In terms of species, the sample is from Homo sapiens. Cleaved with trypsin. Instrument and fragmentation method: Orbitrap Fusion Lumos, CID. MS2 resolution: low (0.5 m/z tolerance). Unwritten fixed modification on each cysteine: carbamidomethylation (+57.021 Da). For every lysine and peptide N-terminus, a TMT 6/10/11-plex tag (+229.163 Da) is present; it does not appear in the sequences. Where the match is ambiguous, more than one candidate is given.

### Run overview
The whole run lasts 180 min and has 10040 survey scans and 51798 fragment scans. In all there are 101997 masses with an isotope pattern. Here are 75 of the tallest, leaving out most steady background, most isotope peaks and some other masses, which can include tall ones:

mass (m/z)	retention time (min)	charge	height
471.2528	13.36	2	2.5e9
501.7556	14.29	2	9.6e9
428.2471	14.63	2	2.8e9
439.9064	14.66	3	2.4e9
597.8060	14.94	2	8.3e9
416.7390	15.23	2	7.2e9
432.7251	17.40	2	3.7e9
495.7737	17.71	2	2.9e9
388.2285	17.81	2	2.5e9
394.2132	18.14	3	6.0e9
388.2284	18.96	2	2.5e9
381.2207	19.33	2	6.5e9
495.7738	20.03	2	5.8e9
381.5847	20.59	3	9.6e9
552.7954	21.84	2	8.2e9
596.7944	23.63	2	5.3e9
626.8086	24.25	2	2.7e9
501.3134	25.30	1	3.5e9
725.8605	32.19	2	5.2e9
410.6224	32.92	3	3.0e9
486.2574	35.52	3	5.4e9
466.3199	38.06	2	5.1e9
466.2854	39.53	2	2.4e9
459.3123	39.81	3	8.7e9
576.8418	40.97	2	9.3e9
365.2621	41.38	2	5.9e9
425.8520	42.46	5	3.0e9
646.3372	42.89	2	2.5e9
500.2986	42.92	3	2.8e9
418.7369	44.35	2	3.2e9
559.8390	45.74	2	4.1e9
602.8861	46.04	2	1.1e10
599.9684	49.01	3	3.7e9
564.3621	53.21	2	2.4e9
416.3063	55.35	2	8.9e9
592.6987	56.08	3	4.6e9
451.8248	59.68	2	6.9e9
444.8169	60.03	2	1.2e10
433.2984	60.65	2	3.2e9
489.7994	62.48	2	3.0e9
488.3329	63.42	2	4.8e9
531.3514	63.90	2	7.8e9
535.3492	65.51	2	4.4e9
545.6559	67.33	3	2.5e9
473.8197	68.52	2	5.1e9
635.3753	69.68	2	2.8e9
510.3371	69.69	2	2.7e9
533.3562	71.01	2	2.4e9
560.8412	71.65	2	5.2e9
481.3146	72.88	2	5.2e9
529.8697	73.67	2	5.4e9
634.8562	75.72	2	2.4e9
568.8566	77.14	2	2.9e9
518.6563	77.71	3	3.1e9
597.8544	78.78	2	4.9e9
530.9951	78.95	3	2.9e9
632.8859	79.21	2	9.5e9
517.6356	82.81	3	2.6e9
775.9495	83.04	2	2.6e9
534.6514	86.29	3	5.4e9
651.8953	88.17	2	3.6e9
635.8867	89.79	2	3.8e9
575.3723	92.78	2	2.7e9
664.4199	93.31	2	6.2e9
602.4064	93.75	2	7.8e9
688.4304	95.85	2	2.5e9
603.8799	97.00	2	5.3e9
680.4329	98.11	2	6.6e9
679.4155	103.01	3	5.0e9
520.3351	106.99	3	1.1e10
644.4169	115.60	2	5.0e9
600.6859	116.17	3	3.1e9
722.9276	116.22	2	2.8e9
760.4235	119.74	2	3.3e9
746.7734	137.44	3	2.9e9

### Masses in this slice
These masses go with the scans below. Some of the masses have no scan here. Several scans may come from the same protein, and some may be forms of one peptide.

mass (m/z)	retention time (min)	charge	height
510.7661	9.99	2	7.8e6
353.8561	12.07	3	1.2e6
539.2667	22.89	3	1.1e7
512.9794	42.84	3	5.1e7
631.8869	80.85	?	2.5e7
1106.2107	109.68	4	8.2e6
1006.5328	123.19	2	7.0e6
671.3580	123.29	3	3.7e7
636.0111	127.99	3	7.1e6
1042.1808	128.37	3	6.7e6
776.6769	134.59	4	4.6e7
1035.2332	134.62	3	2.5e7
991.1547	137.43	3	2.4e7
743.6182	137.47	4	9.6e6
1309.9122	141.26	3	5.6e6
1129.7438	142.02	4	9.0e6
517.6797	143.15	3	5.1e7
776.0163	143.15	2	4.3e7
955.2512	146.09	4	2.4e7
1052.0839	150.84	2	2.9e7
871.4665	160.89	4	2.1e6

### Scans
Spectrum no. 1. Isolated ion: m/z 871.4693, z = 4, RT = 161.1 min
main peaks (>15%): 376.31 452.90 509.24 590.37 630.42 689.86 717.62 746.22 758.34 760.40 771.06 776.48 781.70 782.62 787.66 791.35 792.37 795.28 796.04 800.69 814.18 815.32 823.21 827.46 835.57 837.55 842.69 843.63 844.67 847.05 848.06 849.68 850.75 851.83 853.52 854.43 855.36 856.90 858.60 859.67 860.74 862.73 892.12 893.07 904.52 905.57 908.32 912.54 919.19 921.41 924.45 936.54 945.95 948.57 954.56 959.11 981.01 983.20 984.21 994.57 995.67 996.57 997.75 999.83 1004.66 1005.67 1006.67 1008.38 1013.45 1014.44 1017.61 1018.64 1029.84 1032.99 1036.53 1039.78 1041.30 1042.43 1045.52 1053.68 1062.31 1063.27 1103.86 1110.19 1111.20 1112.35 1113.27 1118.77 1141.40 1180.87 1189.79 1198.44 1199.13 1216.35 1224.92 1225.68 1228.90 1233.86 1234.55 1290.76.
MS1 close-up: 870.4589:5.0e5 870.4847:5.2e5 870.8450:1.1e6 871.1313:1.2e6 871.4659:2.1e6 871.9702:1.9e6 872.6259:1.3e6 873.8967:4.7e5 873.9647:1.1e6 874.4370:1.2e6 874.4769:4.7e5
Ions assigned: 892.12 y13(2+), 948.57 y14(2+), 1005.67 y15(2+), 1062.31 y16(2+), 1141.40 y18(2+), 1198.44 y19(2+), 1233.86 y20(2+), 860.74 y21(3+), 791.35 b5, 904.52 b6, 1017.61 b7, 1036.53 b17(2+), 792.37 b5 13C, 905.57 b6 13C, 1018.64 b7 13C
First choice: N(+0.98)SVMELIANGTLNILEEENHIKDALSR (0.95)
From: Exportin-5 (XPO5, Q9HAV4)

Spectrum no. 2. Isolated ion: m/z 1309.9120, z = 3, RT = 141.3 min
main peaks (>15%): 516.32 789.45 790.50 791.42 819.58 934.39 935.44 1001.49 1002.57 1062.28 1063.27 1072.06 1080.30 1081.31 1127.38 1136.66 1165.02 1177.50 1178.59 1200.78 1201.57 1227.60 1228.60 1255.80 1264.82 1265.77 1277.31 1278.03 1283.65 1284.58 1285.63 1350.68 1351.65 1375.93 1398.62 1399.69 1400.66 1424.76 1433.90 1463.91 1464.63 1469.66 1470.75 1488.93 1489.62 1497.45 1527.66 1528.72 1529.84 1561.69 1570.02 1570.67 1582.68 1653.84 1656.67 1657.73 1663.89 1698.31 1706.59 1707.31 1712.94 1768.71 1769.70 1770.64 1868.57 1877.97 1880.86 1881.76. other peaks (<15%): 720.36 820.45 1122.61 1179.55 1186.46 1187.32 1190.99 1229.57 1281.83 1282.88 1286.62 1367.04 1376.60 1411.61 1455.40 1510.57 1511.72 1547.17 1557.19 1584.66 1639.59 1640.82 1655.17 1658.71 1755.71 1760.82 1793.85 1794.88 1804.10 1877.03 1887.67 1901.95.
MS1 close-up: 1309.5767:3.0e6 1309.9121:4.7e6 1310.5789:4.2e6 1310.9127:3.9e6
Ions assigned: 789.45 y6, 1001.49 y8, 1227.60 y10, 1284.58 y11, 1528.72 y13, 1657.73 y14, 1080.30 y18(2+), 1433.90 y24(2+), 1497.45 y25(2+), 1706.59 y29(2+), 516.32 b3, 720.36 b5, 934.39 b7, 1177.50 b9, 1469.66 b11, 1582.68 b12, 1653.84 b13, 1768.71 b14, 1200.78 b19(2+), 1463.91 b24(2+), 1570.02 b26(2+), 1712.94 b28(2+), 1769.70 b29(2+), 1424.76 y24-H2O(2+), 1399.69 y12 or b23(2+), 790.50 y6 13C, 935.44 b7 13C, 1002.57 y8 13C, 1178.59 b9 13C, 1228.60 y10 13C, 1285.63 y11 13C, 1470.75 b11 13C, 1529.84 y13 13C, 1658.71 y14 13C
First choice: NGDGFVDQDEYIADMFSHEEN(+0.98)GPEPDWVLSER (0.70); else NGDGFVDQDEYIADMFSHEENGPEPDWVLSER at M+1 (0.15)
Either deamidation, or the instrument picked a heavier isotope.
From: Reticulocalbin-1 (RCN1, Q15293), if the peptide is right

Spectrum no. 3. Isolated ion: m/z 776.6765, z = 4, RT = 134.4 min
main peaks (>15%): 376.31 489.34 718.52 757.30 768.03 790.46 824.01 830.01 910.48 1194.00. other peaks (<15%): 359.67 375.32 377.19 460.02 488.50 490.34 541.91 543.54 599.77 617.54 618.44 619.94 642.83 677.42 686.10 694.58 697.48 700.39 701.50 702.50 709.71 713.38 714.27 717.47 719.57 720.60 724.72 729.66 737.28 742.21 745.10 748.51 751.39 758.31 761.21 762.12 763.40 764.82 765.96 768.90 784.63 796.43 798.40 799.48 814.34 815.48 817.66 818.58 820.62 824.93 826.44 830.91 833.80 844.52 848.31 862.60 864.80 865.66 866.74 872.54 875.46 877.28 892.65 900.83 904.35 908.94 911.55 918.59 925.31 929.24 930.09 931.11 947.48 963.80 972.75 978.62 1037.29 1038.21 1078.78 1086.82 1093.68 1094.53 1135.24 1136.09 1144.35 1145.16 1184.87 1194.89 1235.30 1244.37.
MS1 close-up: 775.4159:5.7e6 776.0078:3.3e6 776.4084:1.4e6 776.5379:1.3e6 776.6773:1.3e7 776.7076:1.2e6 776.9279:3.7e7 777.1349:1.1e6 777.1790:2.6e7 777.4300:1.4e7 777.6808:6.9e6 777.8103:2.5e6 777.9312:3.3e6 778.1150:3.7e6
Ions assigned: 376.31 y1, 489.34 y2, 617.54 y3, 718.52 y4, 817.66 y5, 929.24 b14(2+), 972.75 b15(2+), 1037.29 b16(2+), 1093.68 b17(2+), 1144.35 b18(2+), 1194.00 b19(2+), 1244.37 b20(2+), 700.39 y4-H2O, 1135.24 b18-H2O(2+), 377.19 y1 13C, 618.44 y3 13C, 719.57 y4 13C, 818.58 y5 13C
First choice: LFILQGPEEDREAESELTVTQLK (0.99)
From: Kanadaptin (SLC4A1AP, Q9BWU0)

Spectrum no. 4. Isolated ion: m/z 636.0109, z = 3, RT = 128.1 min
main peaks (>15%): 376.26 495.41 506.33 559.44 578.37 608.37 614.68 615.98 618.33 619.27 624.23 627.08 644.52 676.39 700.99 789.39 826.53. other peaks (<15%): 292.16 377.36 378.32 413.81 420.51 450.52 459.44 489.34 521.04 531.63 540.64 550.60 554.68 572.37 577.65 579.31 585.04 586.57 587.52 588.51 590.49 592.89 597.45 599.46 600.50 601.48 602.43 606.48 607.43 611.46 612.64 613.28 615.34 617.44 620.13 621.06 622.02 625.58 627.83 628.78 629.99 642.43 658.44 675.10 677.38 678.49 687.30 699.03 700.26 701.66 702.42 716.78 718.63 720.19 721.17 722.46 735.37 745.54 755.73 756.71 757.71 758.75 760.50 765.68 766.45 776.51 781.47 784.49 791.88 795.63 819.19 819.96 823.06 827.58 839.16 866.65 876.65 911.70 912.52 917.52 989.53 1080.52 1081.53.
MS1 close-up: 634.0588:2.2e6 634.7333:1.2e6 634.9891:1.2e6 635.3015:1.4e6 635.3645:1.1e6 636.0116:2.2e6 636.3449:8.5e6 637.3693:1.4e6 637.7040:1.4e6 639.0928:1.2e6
Ions assigned: 506.33 y4, 619.27 y5, 676.39 y6, 789.39 y7, 917.52 y8, 1080.52 y9, 540.64 y9(2+), 642.43 b4, 826.53 b6, 413.81 b6(2+), 989.53 b7, 495.41 b7(2+), 559.44 b8(2+), 615.98 b9(2+), 644.52 b10(2+), 700.99 b11(2+), 620.13 y5 13C, 677.38 y6 13C, 827.58 b6 13C, 1081.53 y9 13C
First choice: GLQNLAYQLGLDESR (0.99)
From: Protein lin-52 homolog (LIN52, Q52LA3)

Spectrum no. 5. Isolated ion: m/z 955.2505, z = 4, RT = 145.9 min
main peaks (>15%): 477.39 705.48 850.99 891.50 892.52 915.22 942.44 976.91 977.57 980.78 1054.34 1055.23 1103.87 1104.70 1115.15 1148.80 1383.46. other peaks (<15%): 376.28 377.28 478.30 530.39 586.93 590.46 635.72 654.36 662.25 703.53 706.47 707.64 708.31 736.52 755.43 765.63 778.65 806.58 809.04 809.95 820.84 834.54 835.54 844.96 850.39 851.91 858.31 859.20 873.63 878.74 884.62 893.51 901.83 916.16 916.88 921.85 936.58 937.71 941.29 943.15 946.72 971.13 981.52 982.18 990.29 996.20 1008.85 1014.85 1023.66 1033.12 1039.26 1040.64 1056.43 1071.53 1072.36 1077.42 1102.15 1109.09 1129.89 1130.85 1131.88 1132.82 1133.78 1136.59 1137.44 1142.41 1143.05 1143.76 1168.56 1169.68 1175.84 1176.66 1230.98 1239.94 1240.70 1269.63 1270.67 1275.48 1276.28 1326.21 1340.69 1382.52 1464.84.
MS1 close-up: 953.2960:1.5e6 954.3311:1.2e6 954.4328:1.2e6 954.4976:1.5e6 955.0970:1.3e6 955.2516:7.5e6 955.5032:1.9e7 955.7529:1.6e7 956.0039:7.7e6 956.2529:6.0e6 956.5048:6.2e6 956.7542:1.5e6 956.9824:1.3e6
Ions assigned: 376.28 y1, 477.39 y2, 590.46 y3, 705.48 y4, 834.54 y5, 891.50 y6, 1168.56 y8, 1269.63 y9, 1340.69 y10, 858.31 b10(2+), 915.22 b11(2+), 980.78 b12(2+), 1054.34 b13(2+), 1103.87 b14(2+), 1175.84 b16(2+), 1239.94 b17(2+), 1275.48 b18(2+), 377.28 y1 13C, 478.30 y2 13C, 706.47 y4 13C, 835.54 y5 13C, 892.52 y6 13C
First choice: LTKEEILENWNMFVGSQATNYGEDLTK (0.99)
From: Reticulocalbin-1 (RCN1, Q15293)

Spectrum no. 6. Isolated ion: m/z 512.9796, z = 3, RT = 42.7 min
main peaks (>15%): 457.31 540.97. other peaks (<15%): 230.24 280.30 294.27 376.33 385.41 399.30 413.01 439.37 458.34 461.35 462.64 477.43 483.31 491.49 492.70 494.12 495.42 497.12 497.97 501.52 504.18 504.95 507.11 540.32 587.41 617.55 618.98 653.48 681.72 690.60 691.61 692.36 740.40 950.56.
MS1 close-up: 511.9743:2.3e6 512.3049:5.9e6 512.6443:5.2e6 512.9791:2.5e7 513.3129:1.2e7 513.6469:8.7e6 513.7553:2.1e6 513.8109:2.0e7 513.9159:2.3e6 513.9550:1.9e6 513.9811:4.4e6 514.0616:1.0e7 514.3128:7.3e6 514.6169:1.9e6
Ions assigned: 457.31 y4, 740.40 y7, 587.41 b1, 294.27 b1(2+), 399.30 b3(2+), 540.97 b6(2+), 507.11 precursor-H2O(3+), 458.34 y4 13C
First choice: KPLPADPQGR (0.99)
From: Disintegrin and metalloproteinase domain-containing protein 15 (ADAM15, Q13444)

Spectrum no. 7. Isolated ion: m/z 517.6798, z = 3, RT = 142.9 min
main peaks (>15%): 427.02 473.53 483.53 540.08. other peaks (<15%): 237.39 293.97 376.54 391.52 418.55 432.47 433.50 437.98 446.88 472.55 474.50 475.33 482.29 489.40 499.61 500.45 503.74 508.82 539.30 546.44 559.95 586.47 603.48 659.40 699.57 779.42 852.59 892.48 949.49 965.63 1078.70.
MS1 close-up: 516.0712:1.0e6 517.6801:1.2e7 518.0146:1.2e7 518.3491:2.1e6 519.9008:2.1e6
Ions assigned: 473.53 y2, 237.39 y2(2+), 586.47 y3, 699.57 y4, 391.52 b5(2+), 852.59 b6, 427.02 b6(2+), 965.63 b7, 483.53 b7(2+), 540.08 b8(2+)
First choice: DPLLLAIIPK (0.99)
From: Exportin-5 (XPO5, Q9HAV4)

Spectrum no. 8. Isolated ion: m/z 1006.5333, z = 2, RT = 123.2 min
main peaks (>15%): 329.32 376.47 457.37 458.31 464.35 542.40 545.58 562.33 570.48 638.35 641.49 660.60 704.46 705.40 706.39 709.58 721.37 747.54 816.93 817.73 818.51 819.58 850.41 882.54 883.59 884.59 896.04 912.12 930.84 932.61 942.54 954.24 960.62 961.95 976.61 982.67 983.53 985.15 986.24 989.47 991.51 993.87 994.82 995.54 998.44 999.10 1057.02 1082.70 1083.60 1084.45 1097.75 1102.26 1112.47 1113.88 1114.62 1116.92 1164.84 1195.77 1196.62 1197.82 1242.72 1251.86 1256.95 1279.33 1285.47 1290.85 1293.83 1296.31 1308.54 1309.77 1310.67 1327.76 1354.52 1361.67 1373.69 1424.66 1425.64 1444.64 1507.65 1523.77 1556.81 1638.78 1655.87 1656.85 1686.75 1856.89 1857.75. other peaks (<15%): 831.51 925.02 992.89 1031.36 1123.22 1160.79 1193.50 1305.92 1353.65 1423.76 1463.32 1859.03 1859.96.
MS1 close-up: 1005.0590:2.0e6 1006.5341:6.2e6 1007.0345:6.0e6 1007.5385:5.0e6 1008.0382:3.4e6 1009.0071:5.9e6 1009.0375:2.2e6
Ions assigned: 376.47 y1, 882.54 y5, 1082.70 y7, 1195.77 y8, 1423.76 y10, 704.46 b4, 817.73 b5, 1290.85 b9 or y9-H2O, 883.59 y5 13C, 1083.60 y7 13C
First choice: EVMDLITVCCVSK (0.99)
From: Exportin-5 (XPO5, Q9HAV4)

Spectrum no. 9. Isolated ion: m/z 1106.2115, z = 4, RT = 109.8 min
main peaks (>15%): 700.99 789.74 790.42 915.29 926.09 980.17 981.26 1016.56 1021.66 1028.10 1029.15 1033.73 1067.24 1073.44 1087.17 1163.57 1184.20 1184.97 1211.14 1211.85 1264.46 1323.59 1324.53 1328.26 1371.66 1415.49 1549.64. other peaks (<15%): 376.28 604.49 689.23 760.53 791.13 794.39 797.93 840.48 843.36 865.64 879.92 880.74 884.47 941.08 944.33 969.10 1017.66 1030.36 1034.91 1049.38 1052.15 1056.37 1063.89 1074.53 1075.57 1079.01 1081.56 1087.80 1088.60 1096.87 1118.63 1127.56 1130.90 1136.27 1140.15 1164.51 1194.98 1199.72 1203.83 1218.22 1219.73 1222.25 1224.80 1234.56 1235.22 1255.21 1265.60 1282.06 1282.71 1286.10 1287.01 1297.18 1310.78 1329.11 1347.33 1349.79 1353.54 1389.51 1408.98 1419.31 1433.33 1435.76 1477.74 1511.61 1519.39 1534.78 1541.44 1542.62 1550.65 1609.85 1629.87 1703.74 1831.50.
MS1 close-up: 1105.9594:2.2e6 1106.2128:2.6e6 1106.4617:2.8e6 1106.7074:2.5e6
Ions assigned: 1073.44 y10, 794.39 y15(2+), 1184.20 y23(2+), 1264.46 y24(2+), 915.29 y26(3+), 1415.49 y27(2+), 1549.64 y30(2+), 1033.73 y30(3+), 1211.85 y34(3+), 790.42 b5, 1163.57 b8, 1323.59 b9, 1477.74 b11, 1511.61 b26(2+), 1016.56 y9 or b7, 1028.10 b16(2+) or y30-H2O(3+), 1136.27 y22(2+) or y32(3+), 1074.53 y10 13C, 1164.51 b8 13C
First choice: GDCDLPEFCPGDSSQCPPDVSLGDGEPCAGGQ(+0.98)AVCMHGR (0.50); else GDCDLPEFCPGDSSQCPPDVSLGDGEPCAGGQAVCMHGR at M+1 (0.30)
From: Disintegrin and metalloproteinase domain-containing protein 15 (ADAM15, Q13444)

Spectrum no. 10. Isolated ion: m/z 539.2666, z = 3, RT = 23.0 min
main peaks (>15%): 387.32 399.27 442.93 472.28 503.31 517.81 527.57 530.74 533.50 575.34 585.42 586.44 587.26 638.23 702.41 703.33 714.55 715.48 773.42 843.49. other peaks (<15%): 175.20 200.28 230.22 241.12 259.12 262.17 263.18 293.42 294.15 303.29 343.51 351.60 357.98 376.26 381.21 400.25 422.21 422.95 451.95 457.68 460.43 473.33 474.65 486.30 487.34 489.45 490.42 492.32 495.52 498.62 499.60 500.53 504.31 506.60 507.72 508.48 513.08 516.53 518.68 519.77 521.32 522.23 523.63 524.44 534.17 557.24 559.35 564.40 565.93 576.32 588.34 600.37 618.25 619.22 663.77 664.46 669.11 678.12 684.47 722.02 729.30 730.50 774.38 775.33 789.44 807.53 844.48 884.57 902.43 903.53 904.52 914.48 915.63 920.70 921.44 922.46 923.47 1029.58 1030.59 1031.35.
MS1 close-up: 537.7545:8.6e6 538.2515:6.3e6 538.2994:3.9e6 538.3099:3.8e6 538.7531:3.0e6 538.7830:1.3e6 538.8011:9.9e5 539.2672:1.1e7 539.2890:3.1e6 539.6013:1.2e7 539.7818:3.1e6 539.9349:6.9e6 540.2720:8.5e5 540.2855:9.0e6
Ions assigned: 175.20 y1, 262.17 y2, 399.27 y3, 486.30 y4, 587.26 y5, 702.41 y6, 773.42 y7, 902.43 y8, 451.95 y8(2+), 516.53 y9(2+), 472.28 b3, 585.42 b4, 714.55 b5, 843.49 b6, 422.21 b6(2+), 914.48 b7, 1029.58 b8, 565.93 b9(2+), 678.12 b11(2+), 381.21 y3-H2O, 442.93 y8-H2O(2+), 387.32 a2 or y7(2+), 533.50 precursor-H2O(3+), 473.33 b3 13C, 586.44 b4 13C, 588.34 y5 13C, 703.33 y6 13C, 715.48 b5 13C, 774.38 y7 13C, 1030.59 b8 13C
First choice: GQGLEEADTSHSR (0.99)
From: Nesprin-4 (SYNE4, Q8N205)

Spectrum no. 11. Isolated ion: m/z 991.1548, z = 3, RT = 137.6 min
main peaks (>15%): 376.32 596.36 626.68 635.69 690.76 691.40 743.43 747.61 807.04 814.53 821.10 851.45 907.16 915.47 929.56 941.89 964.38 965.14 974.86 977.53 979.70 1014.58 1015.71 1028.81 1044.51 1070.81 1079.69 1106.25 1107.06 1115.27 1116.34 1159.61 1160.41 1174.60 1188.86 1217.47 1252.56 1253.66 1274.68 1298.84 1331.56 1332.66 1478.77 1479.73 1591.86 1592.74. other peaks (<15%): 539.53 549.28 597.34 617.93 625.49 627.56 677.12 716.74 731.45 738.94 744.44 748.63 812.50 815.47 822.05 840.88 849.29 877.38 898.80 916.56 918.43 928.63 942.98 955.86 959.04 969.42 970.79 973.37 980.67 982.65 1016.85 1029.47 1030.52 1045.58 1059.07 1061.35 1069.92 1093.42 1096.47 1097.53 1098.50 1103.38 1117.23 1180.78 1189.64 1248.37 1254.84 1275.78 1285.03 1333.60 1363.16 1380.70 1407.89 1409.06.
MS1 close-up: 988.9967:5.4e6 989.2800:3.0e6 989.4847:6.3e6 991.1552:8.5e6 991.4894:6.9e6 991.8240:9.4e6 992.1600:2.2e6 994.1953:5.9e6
Ions assigned: 376.32 y1, 539.53 y2, 596.36 y3, 743.43 y4, 814.53 y5, 915.47 y6, 1044.51 y7, 1159.61 y8, 1274.68 y9, 1331.56 y10, 1478.77 y11, 1591.86 y12, 979.70 y15(2+), 1061.35 y16(2+), 625.49 b3, 851.45 b5, 1014.58 b6, 1252.56 b8, 1380.70 b9, 690.76 b9(2+), 747.61 b10(2+), 821.10 b11(2+), 849.29 b12(2+), 907.16 b13(2+), 964.38 b14(2+), 1029.47 b15(2+), 1079.69 b16(2+), 1115.27 b17(2+), 1188.86 b18(2+), 1217.47 b19(2+), 1298.84 b20(2+), 1097.53 b7-H2O, 1106.25 b17-H2O(2+), 744.44 y4 13C, 815.47 y5 13C, 1045.58 y7 13C, 1098.50 b7-H2O 13C, 1160.41 y8 13C, 1275.78 y9 13C, 1332.66 y10 13C, 1479.73 y11 13C, 1592.74 y12 13C
First choice: TFFPEYTHQLFGDDETAFGYK (0.99)
From: Histone acetyltransferase type B catalytic subunit (HAT1, O14929)

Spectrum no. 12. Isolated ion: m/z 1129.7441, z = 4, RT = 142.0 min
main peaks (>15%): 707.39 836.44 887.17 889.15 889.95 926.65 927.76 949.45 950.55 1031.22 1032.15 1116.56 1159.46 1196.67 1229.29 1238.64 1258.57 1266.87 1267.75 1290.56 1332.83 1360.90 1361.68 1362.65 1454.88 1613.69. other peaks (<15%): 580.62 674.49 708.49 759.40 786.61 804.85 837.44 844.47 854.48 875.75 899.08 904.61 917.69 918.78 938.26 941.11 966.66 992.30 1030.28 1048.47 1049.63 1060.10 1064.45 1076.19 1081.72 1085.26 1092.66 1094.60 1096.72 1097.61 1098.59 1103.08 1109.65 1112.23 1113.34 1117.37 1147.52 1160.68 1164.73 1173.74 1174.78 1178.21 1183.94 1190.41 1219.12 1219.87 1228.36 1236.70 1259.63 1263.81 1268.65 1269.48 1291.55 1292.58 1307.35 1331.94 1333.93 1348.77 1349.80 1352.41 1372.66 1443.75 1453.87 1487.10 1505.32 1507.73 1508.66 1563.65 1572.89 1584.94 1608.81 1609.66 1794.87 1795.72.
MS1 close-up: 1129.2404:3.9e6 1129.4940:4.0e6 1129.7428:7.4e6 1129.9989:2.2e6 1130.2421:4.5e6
Ions assigned: 707.39 y5, 836.44 y6, 949.45 y7, 1048.47 y8, 1258.57 y10, 1372.66 y11, 966.66 y16(2+), 1173.74 y20(2+), 1266.87 y22(2+), 1331.94 y23(2+), 1360.90 y24(2+), 1453.87 y25(2+), 1159.46 b9, 1290.56 b10, 1608.81 b13, 1794.87 b14, 1178.21 b20(2+), 1613.69 y13-NH3, 837.44 y6 13C, 950.55 y7 13C, 1259.63 y10 13C, 1291.55 b10 13C, 1609.66 b13 13C, 1795.72 b14 13C
First choice: INAGSQDDEMGCTWGMGEDAVEDDAEENPIVLEFQQER at M+2 (0.75); else IN(+0.98)AGSQDDEMGCTWGMGEDAVEDDAEENPIVLEFQQER at M+1 (0.10)
Either deamidation, or the instrument picked a heavier isotope.
From: Kanadaptin (SLC4A1AP, Q9BWU0)

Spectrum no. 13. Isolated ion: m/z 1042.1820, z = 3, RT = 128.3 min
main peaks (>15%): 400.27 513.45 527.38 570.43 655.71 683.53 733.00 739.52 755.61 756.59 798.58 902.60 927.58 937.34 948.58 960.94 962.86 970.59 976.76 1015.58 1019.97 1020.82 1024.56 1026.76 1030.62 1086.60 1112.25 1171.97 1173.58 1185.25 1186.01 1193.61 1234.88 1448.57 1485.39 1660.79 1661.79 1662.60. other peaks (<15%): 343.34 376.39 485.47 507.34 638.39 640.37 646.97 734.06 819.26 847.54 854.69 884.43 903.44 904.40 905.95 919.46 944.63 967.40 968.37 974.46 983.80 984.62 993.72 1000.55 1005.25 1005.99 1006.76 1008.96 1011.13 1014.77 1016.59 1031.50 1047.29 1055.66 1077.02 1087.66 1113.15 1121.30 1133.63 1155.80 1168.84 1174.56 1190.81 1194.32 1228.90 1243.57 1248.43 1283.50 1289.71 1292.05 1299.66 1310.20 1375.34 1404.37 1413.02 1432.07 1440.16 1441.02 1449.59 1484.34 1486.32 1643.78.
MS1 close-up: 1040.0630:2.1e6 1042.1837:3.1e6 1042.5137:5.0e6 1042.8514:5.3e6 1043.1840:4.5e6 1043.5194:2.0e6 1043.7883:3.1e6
Ions assigned: 376.39 y1, 507.34 y2, 638.39 y3, 739.52 y4, 902.60 y5, 1015.58 y6, 1086.60 y7, 1173.58 y8, 733.00 y11(2+), 847.54 y13(2+), 1121.30 y17(2+), 1299.66 y20(2+), 1413.02 y22(2+), 527.38 b3, 640.37 b4, 755.61 b5, 983.80 b7, 1660.79 b12, 976.76 b15(2+), 1019.97 b16(2+), 1055.66 b17(2+), 1193.61 b19(2+), 1375.34 b22(2+), 884.43 b6 or y5-H2O, 1112.25 b18(2+) or y17-H2O(2+), 903.44 y5 13C, 984.62 b7 13C, 1016.59 y6 13C, 1087.66 y7 13C, 1174.56 y8 13C, 1661.79 b12 13C
First choice: ALLIDEVCCQNDGPHSALYTMMK (0.99)
From: Pumilio homolog 2 (PUM2, Q8TB72)

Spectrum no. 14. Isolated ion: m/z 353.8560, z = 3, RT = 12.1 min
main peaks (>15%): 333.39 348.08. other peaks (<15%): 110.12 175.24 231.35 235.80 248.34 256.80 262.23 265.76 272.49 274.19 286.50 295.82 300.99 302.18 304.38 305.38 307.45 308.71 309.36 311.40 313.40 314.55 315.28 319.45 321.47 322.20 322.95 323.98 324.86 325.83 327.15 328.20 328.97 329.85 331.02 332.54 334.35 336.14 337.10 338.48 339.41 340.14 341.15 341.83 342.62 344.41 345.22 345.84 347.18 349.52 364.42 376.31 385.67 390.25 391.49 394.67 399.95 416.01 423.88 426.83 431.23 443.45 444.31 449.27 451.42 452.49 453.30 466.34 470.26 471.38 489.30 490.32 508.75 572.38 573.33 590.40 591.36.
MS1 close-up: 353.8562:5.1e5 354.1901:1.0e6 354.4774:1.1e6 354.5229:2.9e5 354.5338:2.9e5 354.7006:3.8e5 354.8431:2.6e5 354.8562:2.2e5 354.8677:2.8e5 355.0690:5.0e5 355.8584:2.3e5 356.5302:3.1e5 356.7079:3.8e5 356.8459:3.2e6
Ions assigned: 262.23 y2, 333.39 y3, 470.26 y4, 235.80 y4(2+), 390.25 b1, 489.30 b2, 590.40 b3, 572.38 b3-H2O, 348.08 precursor-H2O(3+), 110.12 imm. H, 490.32 b2 13C, 573.33 b3-H2O 13C, 591.36 b3 13C
First choice: CVTHASR (0.98)
From: Pumilio homolog 2 (PUM2, Q8TB72) (or a close relative)

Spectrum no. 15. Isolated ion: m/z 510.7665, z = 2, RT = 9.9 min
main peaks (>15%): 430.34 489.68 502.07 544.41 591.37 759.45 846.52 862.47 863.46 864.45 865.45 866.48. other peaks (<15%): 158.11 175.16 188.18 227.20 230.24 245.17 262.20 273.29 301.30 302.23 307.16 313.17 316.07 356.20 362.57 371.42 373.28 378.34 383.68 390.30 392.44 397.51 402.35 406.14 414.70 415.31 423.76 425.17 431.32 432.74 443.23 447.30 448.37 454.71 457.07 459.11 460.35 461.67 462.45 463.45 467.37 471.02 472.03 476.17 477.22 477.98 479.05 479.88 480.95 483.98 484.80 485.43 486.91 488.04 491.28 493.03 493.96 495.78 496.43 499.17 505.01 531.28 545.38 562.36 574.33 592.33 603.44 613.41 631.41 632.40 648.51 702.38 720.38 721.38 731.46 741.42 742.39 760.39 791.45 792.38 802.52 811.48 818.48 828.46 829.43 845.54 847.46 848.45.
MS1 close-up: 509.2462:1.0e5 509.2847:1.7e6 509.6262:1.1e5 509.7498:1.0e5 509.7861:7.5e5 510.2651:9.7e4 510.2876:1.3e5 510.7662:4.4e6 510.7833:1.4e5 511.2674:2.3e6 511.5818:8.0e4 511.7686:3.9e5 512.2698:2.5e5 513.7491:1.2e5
Ions assigned: 175.16 y1, 262.20 y2, 390.30 y3, 477.22 y4, 591.37 y5, 720.38 y6, 301.30 b1, 430.34 b2, 544.41 b3, 631.41 b4, 759.45 b5, 846.52 b6, 245.17 y2-NH3, 230.24 y4-H2O(2+), 574.33 y5-NH3, 613.41 b4-H2O, 741.42 b5-H2O, 828.46 b6-H2O, 273.29 a1, 402.35 a2, 603.44 a4, 731.46 a5, 818.48 a6, 502.07 precursor-H2O(2+), 431.32 b2 13C, 545.38 b3 13C, 592.33 y5 13C, 632.40 b4 13C, 721.38 y6 13C, 760.39 b5 13C, 847.46 b6 13C
First choice: AENSQSR (0.99)
From: Asparaginyl-tRNA synthetase (NARS2, Q96I59)

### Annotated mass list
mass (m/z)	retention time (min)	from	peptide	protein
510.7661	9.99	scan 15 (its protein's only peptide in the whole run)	AENSQSR	NARS2 (rests on one peptide)
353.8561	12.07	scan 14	CVTHASR	PUM2 (or a close relative)
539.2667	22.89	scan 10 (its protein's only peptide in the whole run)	GQGLEEADTSHSR	SYNE4 (rests on one peptide)
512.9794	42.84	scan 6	KPLPADPQGR	ADAM15
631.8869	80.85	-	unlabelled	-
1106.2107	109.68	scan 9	GDCDLPEFCPGDSSQCPPDVSLGDGEPCAGGQ(+0.98)AVCMHGR (modification uncertain)	ADAM15
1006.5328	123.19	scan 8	EVMDLITVCCVSK	XPO5
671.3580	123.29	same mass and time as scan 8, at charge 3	EVMDLITVCCVSK	XPO5
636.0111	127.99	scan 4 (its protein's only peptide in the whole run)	GLQNLAYQLGLDESR	LIN52 (rests on one peptide)
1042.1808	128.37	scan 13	ALLIDEVCCQNDGPHSALYTMMK	PUM2
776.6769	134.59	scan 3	LFILQGPEEDREAESELTVTQLK	SLC4A1AP
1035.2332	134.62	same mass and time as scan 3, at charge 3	LFILQGPEEDREAESELTVTQLK	SLC4A1AP
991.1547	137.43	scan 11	TFFPEYTHQLFGDDETAFGYK	HAT1
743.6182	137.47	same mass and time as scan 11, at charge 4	TFFPEYTHQLFGDDETAFGYK	HAT1
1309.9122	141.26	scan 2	NGDGFVDQDEYIADMFSHEEN(+0.98)GPEPDWVLSER (uncertain)	RCN1, if the peptide is right
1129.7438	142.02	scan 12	INAGSQDDEMGCTWGMGEDAVEDDAEENPIVLEFQQER at M+2 (uncertain)	SLC4A1AP
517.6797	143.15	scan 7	DPLLLAIIPK	XPO5
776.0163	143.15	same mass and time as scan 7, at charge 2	DPLLLAIIPK	XPO5
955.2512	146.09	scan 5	LTKEEILENWNMFVGSQATNYGEDLTK	RCN1
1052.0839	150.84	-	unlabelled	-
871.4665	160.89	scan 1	N(+0.98)SVMELIANGTLNILEEENHIKDALSR	XPO5

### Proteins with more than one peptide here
- Scans 1, 7 and 8: 3 peptides of Exportin-5 (XPO5, Q9HAV4). These scans cover residues 92-118, 387-396 and 968-980 of its 1204 residues.
- Scans 3 and 12: 2 peptides of Kanadaptin (SLC4A1AP, Q9BWU0). These scans cover residues 217-239 and 271-308 of its 742 residues.
- Scans 6 and 9: 2 peptides of Disintegrin and metalloproteinase domain-containing protein 15 (ADAM15, Q13444). These scans cover residues 485-523 and 820-829 of its 863 residues.
- Scans 13 and 14: 2 peptides of Pumilio homolog 2 (PUM2, Q8TB72). These scans cover residues 965-971 and 975-997 of its 1066 residues. 1 of the peptides could also come from a close relative.